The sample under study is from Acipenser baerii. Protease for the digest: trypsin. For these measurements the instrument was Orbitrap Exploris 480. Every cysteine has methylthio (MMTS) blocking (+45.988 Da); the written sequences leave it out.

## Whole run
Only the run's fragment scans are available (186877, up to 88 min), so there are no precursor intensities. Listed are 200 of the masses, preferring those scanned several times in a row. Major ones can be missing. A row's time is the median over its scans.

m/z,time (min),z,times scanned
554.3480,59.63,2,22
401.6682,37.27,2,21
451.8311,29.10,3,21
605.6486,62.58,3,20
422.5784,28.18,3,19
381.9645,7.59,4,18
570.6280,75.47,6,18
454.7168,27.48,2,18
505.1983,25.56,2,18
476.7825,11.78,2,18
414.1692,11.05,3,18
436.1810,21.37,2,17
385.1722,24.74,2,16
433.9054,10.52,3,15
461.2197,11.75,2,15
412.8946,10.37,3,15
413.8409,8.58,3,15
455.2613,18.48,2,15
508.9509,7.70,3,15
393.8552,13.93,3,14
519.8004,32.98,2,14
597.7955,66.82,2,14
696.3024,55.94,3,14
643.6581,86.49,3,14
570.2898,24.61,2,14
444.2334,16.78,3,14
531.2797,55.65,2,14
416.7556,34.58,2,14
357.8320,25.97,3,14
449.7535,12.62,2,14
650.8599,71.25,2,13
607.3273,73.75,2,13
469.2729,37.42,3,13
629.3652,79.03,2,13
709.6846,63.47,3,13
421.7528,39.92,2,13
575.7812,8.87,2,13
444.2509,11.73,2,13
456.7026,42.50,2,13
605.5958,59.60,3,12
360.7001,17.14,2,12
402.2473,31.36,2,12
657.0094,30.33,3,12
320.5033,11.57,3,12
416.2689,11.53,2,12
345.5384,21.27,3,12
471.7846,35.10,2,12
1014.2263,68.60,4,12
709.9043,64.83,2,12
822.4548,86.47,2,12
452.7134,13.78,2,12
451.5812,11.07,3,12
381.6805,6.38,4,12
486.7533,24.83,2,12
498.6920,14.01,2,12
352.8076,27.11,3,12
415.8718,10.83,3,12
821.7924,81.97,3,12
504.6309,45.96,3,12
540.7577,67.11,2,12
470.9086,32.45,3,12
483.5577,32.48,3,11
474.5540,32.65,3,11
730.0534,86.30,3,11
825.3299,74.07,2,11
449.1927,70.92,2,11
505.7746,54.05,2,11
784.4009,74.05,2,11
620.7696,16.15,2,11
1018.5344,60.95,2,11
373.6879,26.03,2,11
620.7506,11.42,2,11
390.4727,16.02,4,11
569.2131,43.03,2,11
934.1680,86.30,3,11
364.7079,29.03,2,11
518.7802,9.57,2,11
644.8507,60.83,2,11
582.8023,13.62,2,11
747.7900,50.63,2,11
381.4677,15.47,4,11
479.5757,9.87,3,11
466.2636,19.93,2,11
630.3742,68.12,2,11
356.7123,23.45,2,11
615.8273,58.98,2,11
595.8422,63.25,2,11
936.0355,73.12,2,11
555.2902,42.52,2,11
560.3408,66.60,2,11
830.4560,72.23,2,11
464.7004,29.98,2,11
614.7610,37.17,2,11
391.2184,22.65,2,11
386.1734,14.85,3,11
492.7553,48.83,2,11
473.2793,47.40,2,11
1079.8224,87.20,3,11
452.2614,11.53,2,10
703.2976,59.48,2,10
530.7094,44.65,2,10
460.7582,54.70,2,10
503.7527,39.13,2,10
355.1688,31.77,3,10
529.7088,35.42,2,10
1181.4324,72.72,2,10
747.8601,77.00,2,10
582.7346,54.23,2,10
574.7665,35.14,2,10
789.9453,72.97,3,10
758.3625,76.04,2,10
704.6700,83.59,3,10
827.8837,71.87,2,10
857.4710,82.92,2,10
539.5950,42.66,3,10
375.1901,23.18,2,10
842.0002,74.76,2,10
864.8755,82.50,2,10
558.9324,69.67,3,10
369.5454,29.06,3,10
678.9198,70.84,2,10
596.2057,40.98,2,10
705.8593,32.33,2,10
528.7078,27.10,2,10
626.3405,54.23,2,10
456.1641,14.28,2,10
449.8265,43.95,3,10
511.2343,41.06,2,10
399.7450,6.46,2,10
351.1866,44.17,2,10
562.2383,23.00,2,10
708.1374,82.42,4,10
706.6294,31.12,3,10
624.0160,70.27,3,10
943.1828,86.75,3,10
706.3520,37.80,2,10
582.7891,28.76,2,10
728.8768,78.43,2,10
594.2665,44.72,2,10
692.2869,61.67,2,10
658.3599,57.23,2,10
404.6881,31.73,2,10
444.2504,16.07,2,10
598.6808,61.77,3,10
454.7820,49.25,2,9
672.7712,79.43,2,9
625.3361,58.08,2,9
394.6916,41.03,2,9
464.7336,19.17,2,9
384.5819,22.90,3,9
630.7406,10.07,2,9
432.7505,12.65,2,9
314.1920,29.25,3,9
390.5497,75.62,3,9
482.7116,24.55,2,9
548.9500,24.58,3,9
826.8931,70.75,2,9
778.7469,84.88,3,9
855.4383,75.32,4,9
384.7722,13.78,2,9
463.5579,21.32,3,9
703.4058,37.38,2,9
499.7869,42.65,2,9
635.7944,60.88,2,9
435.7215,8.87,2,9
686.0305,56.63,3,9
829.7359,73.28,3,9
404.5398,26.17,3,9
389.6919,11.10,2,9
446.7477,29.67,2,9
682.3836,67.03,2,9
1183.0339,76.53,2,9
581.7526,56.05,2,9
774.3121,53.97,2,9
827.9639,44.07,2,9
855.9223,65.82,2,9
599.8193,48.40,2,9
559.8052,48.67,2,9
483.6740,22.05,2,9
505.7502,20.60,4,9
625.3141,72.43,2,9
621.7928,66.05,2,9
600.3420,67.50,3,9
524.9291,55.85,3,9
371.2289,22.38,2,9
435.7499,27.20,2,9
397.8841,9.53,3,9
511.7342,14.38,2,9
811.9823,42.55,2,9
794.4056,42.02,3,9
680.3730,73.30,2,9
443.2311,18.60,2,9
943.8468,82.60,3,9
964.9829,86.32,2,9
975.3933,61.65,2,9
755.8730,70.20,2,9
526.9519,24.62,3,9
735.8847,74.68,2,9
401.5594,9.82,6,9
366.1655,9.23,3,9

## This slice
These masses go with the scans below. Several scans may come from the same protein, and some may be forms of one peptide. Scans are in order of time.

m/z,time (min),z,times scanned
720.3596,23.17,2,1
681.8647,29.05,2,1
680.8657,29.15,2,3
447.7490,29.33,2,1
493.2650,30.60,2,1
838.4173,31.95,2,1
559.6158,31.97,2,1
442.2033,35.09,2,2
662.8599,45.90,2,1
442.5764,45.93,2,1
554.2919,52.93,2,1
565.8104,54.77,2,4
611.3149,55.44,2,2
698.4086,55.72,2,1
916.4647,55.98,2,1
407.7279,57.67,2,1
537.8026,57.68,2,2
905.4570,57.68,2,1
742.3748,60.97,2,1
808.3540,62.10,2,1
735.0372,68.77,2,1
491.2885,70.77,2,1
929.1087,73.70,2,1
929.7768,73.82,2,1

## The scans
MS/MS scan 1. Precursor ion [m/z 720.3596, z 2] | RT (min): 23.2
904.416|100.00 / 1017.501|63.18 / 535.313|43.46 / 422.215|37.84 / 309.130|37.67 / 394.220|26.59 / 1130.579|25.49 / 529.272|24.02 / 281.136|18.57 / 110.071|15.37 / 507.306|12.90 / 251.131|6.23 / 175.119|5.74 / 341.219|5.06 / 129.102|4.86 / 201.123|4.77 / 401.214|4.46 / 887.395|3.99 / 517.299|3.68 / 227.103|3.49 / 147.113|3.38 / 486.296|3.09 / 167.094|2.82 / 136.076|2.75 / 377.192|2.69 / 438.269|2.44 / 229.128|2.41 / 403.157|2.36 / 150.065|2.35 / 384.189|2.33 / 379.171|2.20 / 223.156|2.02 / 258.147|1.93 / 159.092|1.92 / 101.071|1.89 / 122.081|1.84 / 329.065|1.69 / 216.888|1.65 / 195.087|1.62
Fragment assignments:
175.119 → y_1
401.214 → y_3
529.272 → y_4
904.416 → y_7
1017.501 → y_8
1130.579 → y_9
309.130 → b_4
422.215 → b_5
384.189 → y_3-NH3
887.395 → y_7-NH3
281.136 → a_4
394.220 → a_5
167.094 → GH-CO internal
195.087 → GH internal
227.103 → PE internal
101.071 → Q immonium
110.071 → H immonium
136.076 → Y immonium
Call: GGGHILPYDQPER via the M+1 peak, 99%
Source protein: Probable serine carboxypeptidase CPVL (CPVL, A0AAD8GEW1, Acipenser oxyrinchus)

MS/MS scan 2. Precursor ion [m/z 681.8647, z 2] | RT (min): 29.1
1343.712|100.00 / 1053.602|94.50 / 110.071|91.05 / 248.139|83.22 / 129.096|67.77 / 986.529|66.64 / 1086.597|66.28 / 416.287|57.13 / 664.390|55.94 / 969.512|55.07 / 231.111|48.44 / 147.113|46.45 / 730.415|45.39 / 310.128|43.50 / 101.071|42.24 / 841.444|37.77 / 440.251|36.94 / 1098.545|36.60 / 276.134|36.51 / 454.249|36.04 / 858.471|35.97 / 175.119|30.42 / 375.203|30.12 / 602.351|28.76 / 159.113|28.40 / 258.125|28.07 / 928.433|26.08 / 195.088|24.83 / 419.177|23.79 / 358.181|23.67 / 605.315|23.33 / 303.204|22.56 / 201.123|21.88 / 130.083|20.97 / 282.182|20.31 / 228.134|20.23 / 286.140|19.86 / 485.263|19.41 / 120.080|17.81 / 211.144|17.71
Fragment assignments:
147.113 → y_1
303.204 → y_3
416.287 → y_4
602.351 → y_6
730.415 → y_7
858.471 → y_8
986.529 → y_9
276.134 → b_2
375.203 → b_3
841.444 → y_8-NH3
969.512 → y_9-NH3
258.125 → b_2-H2O
358.181 → b_3-NH3
101.071 → a_1
248.139 → a_2
228.134 → VQ internal
286.140 → DLG internal
120.080 → F immonium
Call: QFVQQQADLGVK via the M+2 peak, 99%
Source protein: Probable serine carboxypeptidase CPVL (CPVL, A0AAD8GEW1, Acipenser oxyrinchus)

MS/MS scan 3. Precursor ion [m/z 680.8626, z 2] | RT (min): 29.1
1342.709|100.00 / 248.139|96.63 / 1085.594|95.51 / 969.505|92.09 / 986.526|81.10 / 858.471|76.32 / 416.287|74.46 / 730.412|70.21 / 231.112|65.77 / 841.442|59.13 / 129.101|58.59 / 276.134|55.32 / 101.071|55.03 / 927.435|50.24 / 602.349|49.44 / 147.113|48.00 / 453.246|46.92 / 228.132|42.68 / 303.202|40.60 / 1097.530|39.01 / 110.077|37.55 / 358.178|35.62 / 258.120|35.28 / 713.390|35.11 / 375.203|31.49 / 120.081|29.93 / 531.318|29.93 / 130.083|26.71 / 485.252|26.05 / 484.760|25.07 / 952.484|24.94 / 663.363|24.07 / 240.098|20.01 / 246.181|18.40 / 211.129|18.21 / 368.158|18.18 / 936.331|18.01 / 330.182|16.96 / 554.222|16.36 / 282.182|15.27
Fragment assignments:
147.113 → y_1
246.181 → y_2
303.202 → y_3
416.287 → y_4
531.318 → y_5
602.349 → y_6
730.412 → y_7
858.471 → y_8
986.526 → y_9
1085.594 → y_10
276.134 → b_2
375.203 → b_3
129.101 → y_1-H2O
713.390 → y_7-NH3
841.442 → y_8-NH3
969.505 → y_9-NH3
484.760 → y_9-H2O²⁺
258.120 → b_2-H2O
358.178 → b_3-NH3
485.252 → b_4-H2O
927.435 → b_8-H2O
1097.530 → b_10-H2O
101.071 → a_1
248.139 → a_2
228.132 → VQ internal
120.081 → F immonium
Call: QFVQQQADLGVK, 99%
Source protein: Probable serine carboxypeptidase CPVL (CPVL, A0AAD8GEW1, Acipenser oxyrinchus)

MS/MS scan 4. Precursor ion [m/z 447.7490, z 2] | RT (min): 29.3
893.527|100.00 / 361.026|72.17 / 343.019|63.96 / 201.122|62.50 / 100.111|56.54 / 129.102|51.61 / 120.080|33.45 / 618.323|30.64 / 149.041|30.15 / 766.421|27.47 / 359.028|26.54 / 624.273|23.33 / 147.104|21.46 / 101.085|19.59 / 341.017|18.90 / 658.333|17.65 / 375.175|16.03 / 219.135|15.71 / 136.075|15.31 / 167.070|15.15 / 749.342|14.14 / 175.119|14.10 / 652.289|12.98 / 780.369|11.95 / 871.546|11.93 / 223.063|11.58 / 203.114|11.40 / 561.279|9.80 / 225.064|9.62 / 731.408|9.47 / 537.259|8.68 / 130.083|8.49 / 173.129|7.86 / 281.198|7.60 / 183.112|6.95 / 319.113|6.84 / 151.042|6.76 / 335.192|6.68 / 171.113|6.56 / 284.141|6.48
Fragment assignments: no assignments
Call: no peptide assigned

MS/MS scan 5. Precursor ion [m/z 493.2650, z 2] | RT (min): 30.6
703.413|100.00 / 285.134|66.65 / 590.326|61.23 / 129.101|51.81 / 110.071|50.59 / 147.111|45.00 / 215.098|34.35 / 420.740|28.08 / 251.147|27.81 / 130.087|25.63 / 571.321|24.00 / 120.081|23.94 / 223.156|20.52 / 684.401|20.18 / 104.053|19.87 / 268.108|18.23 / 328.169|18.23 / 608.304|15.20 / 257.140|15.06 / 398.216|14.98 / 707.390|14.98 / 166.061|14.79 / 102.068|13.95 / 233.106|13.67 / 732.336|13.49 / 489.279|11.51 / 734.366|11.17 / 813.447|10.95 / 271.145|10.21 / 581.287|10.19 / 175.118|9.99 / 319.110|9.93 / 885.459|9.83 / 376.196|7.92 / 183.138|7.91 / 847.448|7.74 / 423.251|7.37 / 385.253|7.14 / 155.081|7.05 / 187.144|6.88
Fragment assignments:
147.111 → y_1
734.366 → y_6
847.448 → y_7
251.147 → b_2
608.304 → b_5
129.101 → y_1-H2O
130.087 → y_1-NH3
223.156 → a_2
104.053 → M immonium
110.071 → H immonium
Call: HLLEDVMK via the M+1 peak, 98%
Source protein: Probable serine carboxypeptidase CPVL (CPVL, A0AAD8GEW1, Acipenser oxyrinchus)

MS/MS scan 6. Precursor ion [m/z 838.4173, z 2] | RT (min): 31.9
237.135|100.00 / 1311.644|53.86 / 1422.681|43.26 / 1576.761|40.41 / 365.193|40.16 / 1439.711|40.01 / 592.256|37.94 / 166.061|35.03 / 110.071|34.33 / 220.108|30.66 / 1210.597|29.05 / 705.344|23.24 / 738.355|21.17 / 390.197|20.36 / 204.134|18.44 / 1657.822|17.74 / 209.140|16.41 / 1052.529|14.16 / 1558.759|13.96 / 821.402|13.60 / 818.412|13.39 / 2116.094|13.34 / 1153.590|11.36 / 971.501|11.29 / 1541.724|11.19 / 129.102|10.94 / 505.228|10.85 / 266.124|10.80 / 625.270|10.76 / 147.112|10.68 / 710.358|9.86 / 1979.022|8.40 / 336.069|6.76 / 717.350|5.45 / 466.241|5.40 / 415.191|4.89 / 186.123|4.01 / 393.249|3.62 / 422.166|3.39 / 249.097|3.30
Fragment assignments:
147.112 → y_1
204.134 → y_2
390.197 → y_4
505.228 → y_5
592.256 → y_6
705.344 → y_7
818.412 → y_8
1052.529 → y_10
1153.590 → y_11
1210.597 → y_12
1311.644 → y_13
1439.711 → y_14
1576.761 → y_15
237.135 → b_2
365.193 → b_3
466.241 → b_4
971.501 → b_9
129.102 → y_1-H2O
186.123 → y_2-H2O
1422.681 → y_14-NH3
1558.759 → y_15-H2O
209.140 → a_2
266.124 → HQ internal
110.071 → H immonium
Call: VHQTGTSFLLSDGEGK, 99%
Source protein: Replication protein A 14 kDa subunit (EOD39_2368, A0A444U251, Acipenser ruthenus)

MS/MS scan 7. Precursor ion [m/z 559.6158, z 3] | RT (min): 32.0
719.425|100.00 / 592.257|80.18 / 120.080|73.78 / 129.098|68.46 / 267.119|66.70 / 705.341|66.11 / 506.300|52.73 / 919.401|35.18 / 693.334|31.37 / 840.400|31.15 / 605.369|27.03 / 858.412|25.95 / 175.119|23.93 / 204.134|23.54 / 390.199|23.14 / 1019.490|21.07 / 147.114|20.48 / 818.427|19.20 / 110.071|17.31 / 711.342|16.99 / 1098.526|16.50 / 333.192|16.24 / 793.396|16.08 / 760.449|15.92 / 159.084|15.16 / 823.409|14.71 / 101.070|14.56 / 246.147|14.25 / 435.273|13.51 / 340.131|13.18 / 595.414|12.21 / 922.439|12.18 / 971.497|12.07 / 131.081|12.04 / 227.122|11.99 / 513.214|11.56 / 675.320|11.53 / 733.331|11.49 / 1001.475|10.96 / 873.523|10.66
Fragment assignments:
147.114 → y_1
204.134 → y_2
390.199 → y_4
592.257 → y_6
705.341 → y_7
818.427 → y_8
711.342 → b_7
858.412 → b_8
971.497 → b_9
693.334 → b_7-H2O
840.400 → b_8-H2O
101.070 → Q immonium
110.071 → H immonium
120.080 → F immonium
Call: VHQTGTSFLLSDGEGK via the M+1 peak, 90%
Source protein: Replication protein A 14 kDa subunit (EOD39_2368, A0A444U251, Acipenser ruthenus)

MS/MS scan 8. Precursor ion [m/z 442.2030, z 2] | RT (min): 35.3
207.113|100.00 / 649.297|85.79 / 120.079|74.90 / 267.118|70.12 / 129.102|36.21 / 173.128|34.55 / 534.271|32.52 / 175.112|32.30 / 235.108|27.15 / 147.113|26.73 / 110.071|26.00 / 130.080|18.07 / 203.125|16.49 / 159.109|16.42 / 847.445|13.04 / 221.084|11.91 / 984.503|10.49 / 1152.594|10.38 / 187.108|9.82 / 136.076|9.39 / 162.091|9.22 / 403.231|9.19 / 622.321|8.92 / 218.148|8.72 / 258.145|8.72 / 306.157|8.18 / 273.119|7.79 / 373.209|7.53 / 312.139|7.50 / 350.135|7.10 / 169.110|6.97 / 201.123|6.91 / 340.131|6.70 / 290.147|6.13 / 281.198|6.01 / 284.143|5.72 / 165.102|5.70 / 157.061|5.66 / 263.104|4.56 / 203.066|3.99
Fragment assignments:
290.147 → y_2
403.231 → y_3
534.271 → y_4
649.297 → y_5
235.108 → b_2
350.135 → b_3
273.119 → y_2-NH3
207.113 → a_2
263.104 → FD internal
120.079 → F immonium
Call: SFDMIDR, 90%
Source protein: Probable serine carboxypeptidase CPVL (CPVL, A0AAD8GEW1, Acipenser oxyrinchus)

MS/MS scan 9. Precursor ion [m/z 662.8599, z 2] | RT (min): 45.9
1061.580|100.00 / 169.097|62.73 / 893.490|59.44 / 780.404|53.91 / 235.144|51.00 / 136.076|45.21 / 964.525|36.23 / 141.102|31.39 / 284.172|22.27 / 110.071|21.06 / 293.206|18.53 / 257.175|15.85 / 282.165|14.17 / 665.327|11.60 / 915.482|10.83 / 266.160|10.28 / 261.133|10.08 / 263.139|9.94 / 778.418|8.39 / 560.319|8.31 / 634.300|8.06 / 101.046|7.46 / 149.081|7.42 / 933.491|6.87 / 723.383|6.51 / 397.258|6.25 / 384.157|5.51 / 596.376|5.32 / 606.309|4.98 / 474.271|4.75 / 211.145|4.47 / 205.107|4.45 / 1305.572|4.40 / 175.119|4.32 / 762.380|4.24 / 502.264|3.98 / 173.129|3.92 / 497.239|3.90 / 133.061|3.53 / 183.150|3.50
Fragment assignments:
284.172 → y_2
397.258 → y_3
560.319 → y_4
723.383 → y_5
780.404 → y_6
893.490 → y_7
964.525 → y_8
1061.580 → y_9
263.139 → b_2
266.160 → y_2-H2O
235.144 → a_2
141.102 → PA-CO internal
169.097 → PA internal
384.157 → GYY internal
497.239 → IGYY internal
502.264 → PAIGY internal
665.327 → PAIGYY internal
110.071 → H immonium
136.076 → Y immonium
Call: YVPAIGYYIHK via the M+1 peak, 99%
Source protein: Probable serine carboxypeptidase CPVL (CPVL, A0AAD8GEW1, Acipenser oxyrinchus)

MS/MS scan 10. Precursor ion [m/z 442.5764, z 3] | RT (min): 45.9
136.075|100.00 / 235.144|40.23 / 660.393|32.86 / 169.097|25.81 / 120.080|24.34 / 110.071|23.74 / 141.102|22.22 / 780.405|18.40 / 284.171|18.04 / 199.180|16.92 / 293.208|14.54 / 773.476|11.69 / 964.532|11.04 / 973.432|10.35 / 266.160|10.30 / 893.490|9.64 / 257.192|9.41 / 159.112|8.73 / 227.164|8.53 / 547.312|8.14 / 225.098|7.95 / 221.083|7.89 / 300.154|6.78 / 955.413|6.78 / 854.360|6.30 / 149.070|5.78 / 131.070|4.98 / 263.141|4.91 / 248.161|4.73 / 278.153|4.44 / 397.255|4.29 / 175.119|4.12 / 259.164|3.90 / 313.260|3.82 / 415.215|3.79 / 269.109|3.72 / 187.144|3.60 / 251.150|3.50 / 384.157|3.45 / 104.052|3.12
Fragment assignments:
284.171 → y_2
397.255 → y_3
780.405 → y_6
893.490 → y_7
964.532 → y_8
263.141 → b_2
266.160 → y_2-H2O
235.144 → a_2
141.102 → PA-CO internal
169.097 → PA internal
251.150 → IH internal
384.157 → GYY internal
110.071 → H immonium
136.075 → Y immonium
Call: YVPAIGYYIHK via the M+2 peak, 99%
Source protein: Probable serine carboxypeptidase CPVL (CPVL, A0AAD8GEW1, Acipenser oxyrinchus)

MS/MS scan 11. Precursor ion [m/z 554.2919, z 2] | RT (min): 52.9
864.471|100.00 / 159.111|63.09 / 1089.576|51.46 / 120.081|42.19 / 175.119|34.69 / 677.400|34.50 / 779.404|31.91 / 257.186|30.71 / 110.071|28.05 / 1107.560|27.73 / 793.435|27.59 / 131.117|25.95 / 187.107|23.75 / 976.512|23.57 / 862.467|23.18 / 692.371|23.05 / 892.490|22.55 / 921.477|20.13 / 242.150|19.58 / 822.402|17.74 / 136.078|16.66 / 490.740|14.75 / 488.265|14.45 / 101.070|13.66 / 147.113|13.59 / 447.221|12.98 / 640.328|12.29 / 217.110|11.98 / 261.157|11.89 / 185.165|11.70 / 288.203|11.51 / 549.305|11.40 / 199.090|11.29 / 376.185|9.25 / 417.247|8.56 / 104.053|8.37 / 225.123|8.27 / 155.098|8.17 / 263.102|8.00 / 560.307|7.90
Fragment assignments:
147.113 → y_1
261.157 → y_2
376.185 → y_3
447.221 → y_4
560.307 → y_5
822.402 → y_7
921.477 → y_8
187.107 → b_2
159.111 → a_2
120.081 → F immonium
Call: SVVDFLADNK, 90%
Source protein: Translation initiation factor eIF2B subunit gamma (EOD39_9911, A0A444TZG2, Acipenser ruthenus)
Further peaks fit a co-eluting peptide: QSLSFQEIR (2+, m/z 554.29): y_1 175.119, y_2 288.203, y_3 417.247, y_5 692.371, y_6 779.404, y_7 892.490

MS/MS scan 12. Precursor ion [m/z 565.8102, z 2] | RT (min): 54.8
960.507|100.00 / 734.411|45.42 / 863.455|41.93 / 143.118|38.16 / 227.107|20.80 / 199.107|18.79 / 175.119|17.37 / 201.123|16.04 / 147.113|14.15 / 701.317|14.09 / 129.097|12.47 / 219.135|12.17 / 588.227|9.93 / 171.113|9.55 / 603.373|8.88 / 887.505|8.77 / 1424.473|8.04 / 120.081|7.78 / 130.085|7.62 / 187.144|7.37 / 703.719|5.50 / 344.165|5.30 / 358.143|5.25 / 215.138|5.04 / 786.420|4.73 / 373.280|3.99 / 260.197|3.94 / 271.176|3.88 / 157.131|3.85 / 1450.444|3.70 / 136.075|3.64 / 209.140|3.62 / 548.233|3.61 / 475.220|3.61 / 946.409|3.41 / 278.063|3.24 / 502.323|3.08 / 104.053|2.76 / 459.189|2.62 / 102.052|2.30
Fragment assignments:
147.113 → y_1
260.197 → y_2
373.280 → y_3
502.323 → y_4
603.373 → y_5
734.411 → y_6
863.455 → y_7
960.507 → y_8
171.113 → b_2
130.085 → y_1-NH3
143.118 → a_2
358.143 → PEM internal
459.189 → PEMT internal
475.220 → MTEL internal
701.317 → PEMTEL internal
104.053 → M immonium
Call: AVPEMTELLK, 99%
Source protein: Electron transfer flavoprotein subunit alpha (ETFA, A0AAD8CV55, Acipenser oxyrinchus)

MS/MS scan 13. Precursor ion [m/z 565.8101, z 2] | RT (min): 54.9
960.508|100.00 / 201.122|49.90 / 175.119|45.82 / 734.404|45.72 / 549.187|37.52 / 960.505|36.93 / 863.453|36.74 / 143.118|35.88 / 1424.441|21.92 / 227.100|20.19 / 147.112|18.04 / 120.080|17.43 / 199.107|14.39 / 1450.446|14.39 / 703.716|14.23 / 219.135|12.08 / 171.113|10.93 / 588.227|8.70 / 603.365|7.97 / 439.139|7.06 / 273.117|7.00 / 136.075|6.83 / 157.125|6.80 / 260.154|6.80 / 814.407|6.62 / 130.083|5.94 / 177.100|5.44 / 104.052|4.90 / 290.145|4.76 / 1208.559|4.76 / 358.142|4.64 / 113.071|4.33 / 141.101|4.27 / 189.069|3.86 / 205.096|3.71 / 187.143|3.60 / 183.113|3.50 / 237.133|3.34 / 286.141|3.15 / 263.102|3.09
The same precursor as scan 12 and at about the same time. The peaks in common include that scan's b_2, y_1, y_5, y_6, y_7 and y_8.
Fragment assignments:
147.112 → y_1
603.365 → y_5
734.404 → y_6
863.453 → y_7
960.508 → y_8
171.113 → b_2
143.118 → a_2
358.142 → PEM internal
588.227 → PEMTE internal
104.052 → M immonium
Call: AVPEMTELLK, 98%
Source protein: Electron transfer flavoprotein subunit alpha (ETFA, A0AAD8CV55, Acipenser oxyrinchus)

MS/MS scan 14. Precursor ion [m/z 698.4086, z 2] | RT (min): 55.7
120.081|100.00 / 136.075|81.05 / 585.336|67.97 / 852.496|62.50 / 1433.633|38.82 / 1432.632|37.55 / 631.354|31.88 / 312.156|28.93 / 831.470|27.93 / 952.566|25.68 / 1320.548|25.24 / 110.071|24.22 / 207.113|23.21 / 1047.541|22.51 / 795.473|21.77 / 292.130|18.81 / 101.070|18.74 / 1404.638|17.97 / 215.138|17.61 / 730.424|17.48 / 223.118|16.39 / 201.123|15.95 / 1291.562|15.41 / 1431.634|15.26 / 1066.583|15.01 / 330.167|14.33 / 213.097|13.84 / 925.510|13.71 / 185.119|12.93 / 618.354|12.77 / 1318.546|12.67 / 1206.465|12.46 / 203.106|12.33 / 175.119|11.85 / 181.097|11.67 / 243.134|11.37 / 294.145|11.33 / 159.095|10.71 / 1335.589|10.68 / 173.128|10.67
Fragment assignments:
585.336 → y_6
795.473 → y_8
852.496 → y_9
243.134 → b_2
330.167 → b_3
312.156 → b_3-H2O
215.138 → a_2
Call: ELSLVGPLPGANVK via the M+2 peak, 90%
Source protein: Probable serine carboxypeptidase CPVL (CPVL, A0AAD8GEW1, Acipenser oxyrinchus)

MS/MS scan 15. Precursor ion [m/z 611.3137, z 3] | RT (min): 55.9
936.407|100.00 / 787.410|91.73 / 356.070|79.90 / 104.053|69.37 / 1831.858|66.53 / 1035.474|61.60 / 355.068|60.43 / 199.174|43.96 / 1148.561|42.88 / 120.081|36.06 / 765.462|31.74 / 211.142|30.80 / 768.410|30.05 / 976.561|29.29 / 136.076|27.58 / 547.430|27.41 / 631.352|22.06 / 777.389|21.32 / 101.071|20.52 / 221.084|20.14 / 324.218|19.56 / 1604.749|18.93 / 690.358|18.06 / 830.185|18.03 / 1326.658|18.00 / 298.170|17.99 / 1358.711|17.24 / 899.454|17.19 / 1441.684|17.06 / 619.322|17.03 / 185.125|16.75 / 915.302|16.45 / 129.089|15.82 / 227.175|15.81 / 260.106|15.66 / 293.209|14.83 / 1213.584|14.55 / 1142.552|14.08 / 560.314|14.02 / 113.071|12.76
Fragment assignments:
560.314 → y_6
631.352 → y_7
768.410 → y_8
899.454 → y_9
1213.584 → y_12
1326.658 → y_13
1441.684 → y_14
1604.749 → y_15
227.175 → b_2
101.071 → Q immonium
104.053 → M immonium
136.076 → Y immonium
Call: LLYDLADQMHAAVGASR via the M+1 peak, 99%
Source protein: Electron transfer flavoprotein subunit alpha (ETFA, A0AAD8CV55, Acipenser oxyrinchus)

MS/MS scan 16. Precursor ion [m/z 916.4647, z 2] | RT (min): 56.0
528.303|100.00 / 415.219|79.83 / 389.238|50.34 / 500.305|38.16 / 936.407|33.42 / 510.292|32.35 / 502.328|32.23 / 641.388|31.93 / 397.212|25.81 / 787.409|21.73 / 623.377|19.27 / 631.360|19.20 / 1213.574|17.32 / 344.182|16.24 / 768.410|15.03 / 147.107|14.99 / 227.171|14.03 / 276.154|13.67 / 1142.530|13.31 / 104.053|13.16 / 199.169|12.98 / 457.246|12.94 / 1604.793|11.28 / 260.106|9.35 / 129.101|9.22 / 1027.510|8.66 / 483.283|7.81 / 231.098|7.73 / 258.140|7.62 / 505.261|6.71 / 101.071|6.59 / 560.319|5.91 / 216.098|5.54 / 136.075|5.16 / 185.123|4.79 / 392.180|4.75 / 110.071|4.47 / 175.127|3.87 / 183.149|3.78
Fragment assignments:
560.319 → y_6
631.360 → y_7
768.410 → y_8
1027.510 → y_10
1142.530 → y_11
1213.574 → y_12
505.261 → b_4
101.071 → Q immonium
104.053 → M immonium
110.071 → H immonium
136.075 → Y immonium
Call: LLYDLADQMHAAVGASR via the M+1 peak, 90%
Source protein: Electron transfer flavoprotein subunit alpha (ETFA, A0AAD8CV55, Acipenser oxyrinchus)

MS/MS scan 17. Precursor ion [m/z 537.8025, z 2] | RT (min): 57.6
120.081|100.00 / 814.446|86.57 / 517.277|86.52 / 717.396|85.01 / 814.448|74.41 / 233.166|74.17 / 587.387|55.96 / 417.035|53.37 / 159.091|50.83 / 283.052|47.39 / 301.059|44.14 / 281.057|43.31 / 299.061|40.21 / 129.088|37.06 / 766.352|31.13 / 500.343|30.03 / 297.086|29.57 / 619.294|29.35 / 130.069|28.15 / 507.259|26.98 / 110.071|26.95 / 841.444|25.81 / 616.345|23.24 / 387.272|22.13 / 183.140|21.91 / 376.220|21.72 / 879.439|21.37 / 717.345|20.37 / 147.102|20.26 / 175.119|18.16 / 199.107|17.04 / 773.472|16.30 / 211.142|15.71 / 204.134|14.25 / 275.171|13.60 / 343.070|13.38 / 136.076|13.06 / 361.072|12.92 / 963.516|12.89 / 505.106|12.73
Fragment assignments:
517.277 → y_4
616.345 → y_5
717.396 → y_6
814.446 → y_7
233.166 → a_2
120.081 → F immonium
159.091 → W immonium
Call: FLPTVPWSK, 99%
Source protein: Probable serine carboxypeptidase CPVL (CPVL, A0AAD8GEW1, Acipenser oxyrinchus)

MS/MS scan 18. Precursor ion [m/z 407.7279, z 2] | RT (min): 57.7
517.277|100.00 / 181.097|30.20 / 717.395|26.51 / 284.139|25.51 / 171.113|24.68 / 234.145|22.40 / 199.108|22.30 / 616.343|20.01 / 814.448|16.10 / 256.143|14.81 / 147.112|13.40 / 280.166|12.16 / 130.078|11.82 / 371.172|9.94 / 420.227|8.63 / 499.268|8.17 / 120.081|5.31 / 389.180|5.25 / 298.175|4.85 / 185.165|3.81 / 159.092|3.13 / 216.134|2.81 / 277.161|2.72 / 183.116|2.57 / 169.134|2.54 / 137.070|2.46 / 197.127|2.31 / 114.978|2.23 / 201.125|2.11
Against scan 17, the neutral mass is about 260.15 Da lighter. Recurring here: that scan's y_4, y_5 and y_6.
Fragment assignments:
147.112 → y_1
234.145 → y_2
420.227 → y_3
517.277 → y_4
616.343 → y_5
717.395 → y_6
199.108 → b_2
298.175 → b_3
216.134 → y_2-H2O
499.268 → y_4-H2O
181.097 → b_2-H2O
280.166 → b_3-H2O
171.113 → a_2
814.448 → precursor
169.134 → VP-CO internal
197.127 → VP internal
201.125 → TV internal
256.143 → PW-CO internal
284.139 → PW internal
371.172 → PWS internal
159.092 → W immonium
Call: PTVPWSK, 99%
Source protein: Probable serine carboxypeptidase CPVL (CPVL, A0AAD8GEW1, Acipenser oxyrinchus)

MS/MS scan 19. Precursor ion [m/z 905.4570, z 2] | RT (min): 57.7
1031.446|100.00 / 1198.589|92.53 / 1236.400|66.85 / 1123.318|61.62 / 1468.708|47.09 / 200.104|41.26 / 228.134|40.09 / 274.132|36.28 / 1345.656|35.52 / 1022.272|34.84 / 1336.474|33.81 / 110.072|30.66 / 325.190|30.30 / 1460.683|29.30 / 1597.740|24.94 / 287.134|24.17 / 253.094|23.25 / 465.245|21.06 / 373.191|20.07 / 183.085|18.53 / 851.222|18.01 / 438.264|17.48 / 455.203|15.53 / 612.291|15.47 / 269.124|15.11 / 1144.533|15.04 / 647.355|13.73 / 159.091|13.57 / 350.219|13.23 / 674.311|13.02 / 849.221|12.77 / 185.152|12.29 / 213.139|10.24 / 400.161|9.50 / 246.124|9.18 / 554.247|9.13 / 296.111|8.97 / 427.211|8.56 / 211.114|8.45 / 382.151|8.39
Fragment assignments:
647.355 → y_5
1198.589 → y_9
1345.656 → y_10
1460.683 → y_11
1597.740 → y_12
350.219 → b_3
465.245 → b_4
400.161 → HDF internal
110.072 → H immonium
Call: VIHDFPQYYPFEVR, 90%
Source protein: Replication protein A 14 kDa subunit (EOD39_2368, A0A444U251, Acipenser ruthenus)

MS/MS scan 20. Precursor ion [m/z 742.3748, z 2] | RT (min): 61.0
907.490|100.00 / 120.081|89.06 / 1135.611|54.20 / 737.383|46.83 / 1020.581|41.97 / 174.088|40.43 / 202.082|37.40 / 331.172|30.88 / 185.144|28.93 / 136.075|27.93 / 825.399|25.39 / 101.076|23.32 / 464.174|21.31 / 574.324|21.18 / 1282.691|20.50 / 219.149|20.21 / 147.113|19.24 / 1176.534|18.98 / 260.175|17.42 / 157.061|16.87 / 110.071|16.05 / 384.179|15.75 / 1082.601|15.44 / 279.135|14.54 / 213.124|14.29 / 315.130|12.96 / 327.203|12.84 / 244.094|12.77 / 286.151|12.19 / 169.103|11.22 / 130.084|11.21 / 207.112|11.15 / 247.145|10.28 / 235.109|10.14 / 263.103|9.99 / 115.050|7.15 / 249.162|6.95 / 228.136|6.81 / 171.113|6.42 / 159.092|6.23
Fragment assignments:
147.113 → y_1
574.324 → y_5
737.383 → y_6
907.490 → y_8
1020.581 → y_9
1135.611 → y_10
1282.691 → y_11
202.082 → b_2
464.174 → b_4
130.084 → y_1-NH3
174.088 → a_2
171.113 → LG internal
207.112 → SF-CO internal
235.109 → SF internal
244.094 → NE internal
263.103 → FD internal
315.130 → NEA internal
120.081 → F immonium
136.075 → Y immonium
Call: NSFDLGLYNEALK, 99%
Source protein: Replication protein A 14 kDa subunit (EOD39_2368, A0A444U251, Acipenser ruthenus)

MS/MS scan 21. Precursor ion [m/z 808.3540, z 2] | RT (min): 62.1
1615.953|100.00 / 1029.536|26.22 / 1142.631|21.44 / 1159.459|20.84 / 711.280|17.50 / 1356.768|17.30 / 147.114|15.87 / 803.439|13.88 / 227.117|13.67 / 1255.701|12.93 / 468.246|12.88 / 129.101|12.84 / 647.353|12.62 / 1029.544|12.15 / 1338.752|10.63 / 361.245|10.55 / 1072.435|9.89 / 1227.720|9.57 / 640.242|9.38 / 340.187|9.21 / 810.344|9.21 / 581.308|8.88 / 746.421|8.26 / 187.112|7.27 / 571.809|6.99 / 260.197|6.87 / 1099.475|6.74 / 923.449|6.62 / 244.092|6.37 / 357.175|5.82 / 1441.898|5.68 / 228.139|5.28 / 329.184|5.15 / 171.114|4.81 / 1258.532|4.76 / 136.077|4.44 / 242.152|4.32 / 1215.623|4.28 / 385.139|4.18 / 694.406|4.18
Fragment assignments:
147.114 → y_1
640.242 → y_6
711.280 → y_7
810.344 → y_8
923.449 → y_9
1072.435 → y_10
1159.459 → y_11
1258.532 → y_12
171.114 → b_2
357.175 → b_4
129.101 → y_1-H2O
329.184 → a_4
244.092 → GGE internal
Call: LGGEVSCLVAGTDCAK via the M+1 peak, 99%
Source protein: Electron transfer flavoprotein subunit alpha (ETFA, A0AAD8CV55, Acipenser oxyrinchus)

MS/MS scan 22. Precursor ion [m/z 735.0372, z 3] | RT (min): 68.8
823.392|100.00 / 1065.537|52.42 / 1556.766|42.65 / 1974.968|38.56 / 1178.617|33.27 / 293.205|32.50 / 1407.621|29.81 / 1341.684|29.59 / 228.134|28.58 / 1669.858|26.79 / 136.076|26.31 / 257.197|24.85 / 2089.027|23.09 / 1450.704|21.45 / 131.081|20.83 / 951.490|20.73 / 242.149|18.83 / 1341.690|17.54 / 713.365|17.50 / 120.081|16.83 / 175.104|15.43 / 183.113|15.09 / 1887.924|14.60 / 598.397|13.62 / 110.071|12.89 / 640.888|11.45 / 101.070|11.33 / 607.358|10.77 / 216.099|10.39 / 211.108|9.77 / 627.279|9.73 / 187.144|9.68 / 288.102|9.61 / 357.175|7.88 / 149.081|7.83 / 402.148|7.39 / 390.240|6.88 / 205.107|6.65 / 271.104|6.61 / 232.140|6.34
Fragment assignments:
232.140 → y_2
627.279 → y_5
823.392 → y_7
951.490 → y_8
1065.537 → y_9
1178.617 → y_10
1341.684 → y_11
1556.766 → y_13
1669.858 → y_14
1887.924 → y_16
1974.968 → y_17
2089.027 → y_18
228.134 → b_2
211.108 → b_2-NH3
216.099 → SQ internal
101.070 → Q immonium
120.081 → F immonium
136.076 → Y immonium
Call: INSSMLSQYINKPVCFVGR via the M+1 peak, 99%
Source protein: Replication protein A 14 kDa subunit (EOD39_2368, A0A444U251, Acipenser ruthenus)

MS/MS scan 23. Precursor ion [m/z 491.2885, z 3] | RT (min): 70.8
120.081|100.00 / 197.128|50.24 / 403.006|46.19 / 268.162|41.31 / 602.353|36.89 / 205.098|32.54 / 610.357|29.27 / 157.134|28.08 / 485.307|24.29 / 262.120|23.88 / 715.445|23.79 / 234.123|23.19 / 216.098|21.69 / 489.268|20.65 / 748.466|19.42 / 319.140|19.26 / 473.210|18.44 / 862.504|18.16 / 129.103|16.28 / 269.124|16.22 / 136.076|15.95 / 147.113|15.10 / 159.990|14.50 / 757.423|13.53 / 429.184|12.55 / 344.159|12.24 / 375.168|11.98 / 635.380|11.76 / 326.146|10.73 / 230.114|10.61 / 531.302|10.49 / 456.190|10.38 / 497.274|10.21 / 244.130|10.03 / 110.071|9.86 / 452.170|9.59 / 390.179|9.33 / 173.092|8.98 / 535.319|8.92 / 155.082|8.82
Fragment assignments:
147.113 → y_1
489.268 → y_4
602.353 → y_5
862.504 → y_7
244.130 → b_2
497.274 → b_5
610.357 → b_6
757.423 → b_7
129.103 → y_1-H2O
120.081 → F immonium
Call: KDPVGLFLLDNIK, 99%
Source protein: Plasma retinol-binding protein II (rbp4b, A0AAD8D6J7, Acipenser oxyrinchus)

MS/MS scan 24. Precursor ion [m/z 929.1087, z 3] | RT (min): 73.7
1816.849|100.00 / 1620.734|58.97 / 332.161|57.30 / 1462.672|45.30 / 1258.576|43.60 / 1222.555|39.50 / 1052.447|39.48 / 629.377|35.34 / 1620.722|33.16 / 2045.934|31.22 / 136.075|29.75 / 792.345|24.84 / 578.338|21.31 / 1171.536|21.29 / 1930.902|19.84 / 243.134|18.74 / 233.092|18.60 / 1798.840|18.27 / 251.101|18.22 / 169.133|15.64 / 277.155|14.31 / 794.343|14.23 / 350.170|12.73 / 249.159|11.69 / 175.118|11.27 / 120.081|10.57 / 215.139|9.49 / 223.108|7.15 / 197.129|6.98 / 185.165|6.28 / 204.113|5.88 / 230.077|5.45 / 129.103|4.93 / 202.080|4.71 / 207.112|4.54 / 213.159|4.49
Fragment assignments:
175.118 → y_1
578.338 → y_5
1171.536 → y_10
1258.576 → y_11
1462.672 → y_13
1620.734 → y_15
1816.849 → y_17
1930.902 → y_18
2045.934 → y_19
251.101 → b_2
350.170 → b_3
1798.840 → y_17-H2O
233.092 → b_2-H2O
332.161 → b_3-H2O
223.108 → a_2
169.133 → PV-CO internal
185.165 → VL-CO internal
197.129 → PV internal
202.080 → DN-CO internal
213.159 → VL internal
230.077 → DN internal
249.159 → LY-CO internal
277.155 → LY internal
120.081 → F immonium
136.075 → Y immonium
Call: YSVLYIDNPVGTGFSFTDDDKGFAR via the M+1 peak, 85%
Source protein: Probable serine carboxypeptidase CPVL (CPVL, A0AAD8GEW1, Acipenser oxyrinchus)

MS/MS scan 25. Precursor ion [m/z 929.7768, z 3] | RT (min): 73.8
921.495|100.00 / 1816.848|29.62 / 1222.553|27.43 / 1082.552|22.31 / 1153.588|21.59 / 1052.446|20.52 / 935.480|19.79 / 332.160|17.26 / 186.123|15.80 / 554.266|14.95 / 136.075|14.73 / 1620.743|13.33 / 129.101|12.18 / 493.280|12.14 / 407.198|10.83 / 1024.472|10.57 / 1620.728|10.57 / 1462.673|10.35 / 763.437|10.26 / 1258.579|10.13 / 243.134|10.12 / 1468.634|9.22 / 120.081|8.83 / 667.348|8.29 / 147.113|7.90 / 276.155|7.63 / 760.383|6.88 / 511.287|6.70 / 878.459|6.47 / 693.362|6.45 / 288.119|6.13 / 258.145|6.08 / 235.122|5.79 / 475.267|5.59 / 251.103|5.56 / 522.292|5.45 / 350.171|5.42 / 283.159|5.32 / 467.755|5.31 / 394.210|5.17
Fragment assignments:
693.362 → y_6
1024.472 → y_9
1258.579 → y_11
1462.673 → y_13
1620.728 → y_15
1816.848 → y_17
251.103 → b_2
350.171 → b_3
332.160 → b_3-H2O
258.145 → VGT internal
120.081 → F immonium
136.075 → Y immonium
Call: YSVLYIDNPVGTGFSFTDDDKGFAR via the M+3 peak, 75%; alternatively YSVLYIDN(deam)PVGTGFSFTDDDKGFAR via the M+2 peak, 10%
Source protein: Probable serine carboxypeptidase CPVL (CPVL, A0AAD8GEW1, Acipenser oxyrinchus)

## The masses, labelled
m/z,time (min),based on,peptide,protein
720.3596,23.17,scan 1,GGGHILPYDQPER via the M+1 peak,CPVL
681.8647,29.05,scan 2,QFVQQQADLGVK via the M+2 peak,CPVL
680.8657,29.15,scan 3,QFVQQQADLGVK,CPVL
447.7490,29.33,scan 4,not assigned,-
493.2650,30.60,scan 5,HLLEDVMK via the M+1 peak,CPVL
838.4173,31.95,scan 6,VHQTGTSFLLSDGEGK,Replication protein A 14 kDa subunit (A0A444U251)
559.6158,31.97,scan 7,VHQTGTSFLLSDGEGK via the M+1 peak,Replication protein A 14 kDa subunit (A0A444U251)
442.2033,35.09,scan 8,SFDMIDR,CPVL
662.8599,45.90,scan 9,YVPAIGYYIHK via the M+1 peak,CPVL
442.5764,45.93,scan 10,YVPAIGYYIHK via the M+2 peak,CPVL
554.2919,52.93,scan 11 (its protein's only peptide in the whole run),SVVDFLADNK,Translation initiation factor eIF2B subunit gamma (A0A444TZG2) (rests on one peptide)
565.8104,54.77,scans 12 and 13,AVPEMTELLK,ETFA
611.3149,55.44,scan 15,LLYDLADQMHAAVGASR via the M+1 peak,ETFA
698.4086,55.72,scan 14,ELSLVGPLPGANVK via the M+2 peak,CPVL
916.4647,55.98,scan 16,LLYDLADQMHAAVGASR via the M+1 peak,ETFA
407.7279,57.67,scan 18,PTVPWSK,CPVL
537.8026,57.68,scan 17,FLPTVPWSK,CPVL
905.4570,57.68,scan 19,VIHDFPQYYPFEVR,Replication protein A 14 kDa subunit (A0A444U251)
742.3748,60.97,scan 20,NSFDLGLYNEALK,Replication protein A 14 kDa subunit (A0A444U251)
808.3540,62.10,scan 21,LGGEVSCLVAGTDCAK via the M+1 peak,ETFA
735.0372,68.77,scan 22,INSSMLSQYINKPVCFVGR via the M+1 peak,Replication protein A 14 kDa subunit (A0A444U251)
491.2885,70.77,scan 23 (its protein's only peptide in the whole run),KDPVGLFLLDNIK,rbp4b (rests on one peptide)
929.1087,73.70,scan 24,YSVLYIDNPVGTGFSFTDDDKGFAR via the M+1 peak,CPVL
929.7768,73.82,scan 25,YSVLYIDNPVGTGFSFTDDDKGFAR via the M+3 peak (uncertain),CPVL

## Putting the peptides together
- Scans 1, 2, 3, 5, 8, 9, 10, 14, 17, 18, 24 and 25: 9 peptides of Probable serine carboxypeptidase CPVL (CPVL, A0AAD8GEW1, Acipenser oxyrinchus). These scans cover residues 66-79, 153-177, 216-226, 272-283, 365-372, 406-414 and 452-471 of its 478 residues.
- Scans 6, 7, 19, 20 and 22: 4 peptides of Replication protein A 14 kDa subunit (EOD39_2368, A0A444U251, Acipenser ruthenus). These scans cover residues 12-30, 34-49 and 92-118 of its 121 residues.
- Scans 12, 13, 15, 16 and 21: 3 peptides of Electron transfer flavoprotein subunit alpha (ETFA, A0AAD8CV55, Acipenser oxyrinchus). These scans cover residues 48-63, 234-250 and 323-332 of its 334 residues.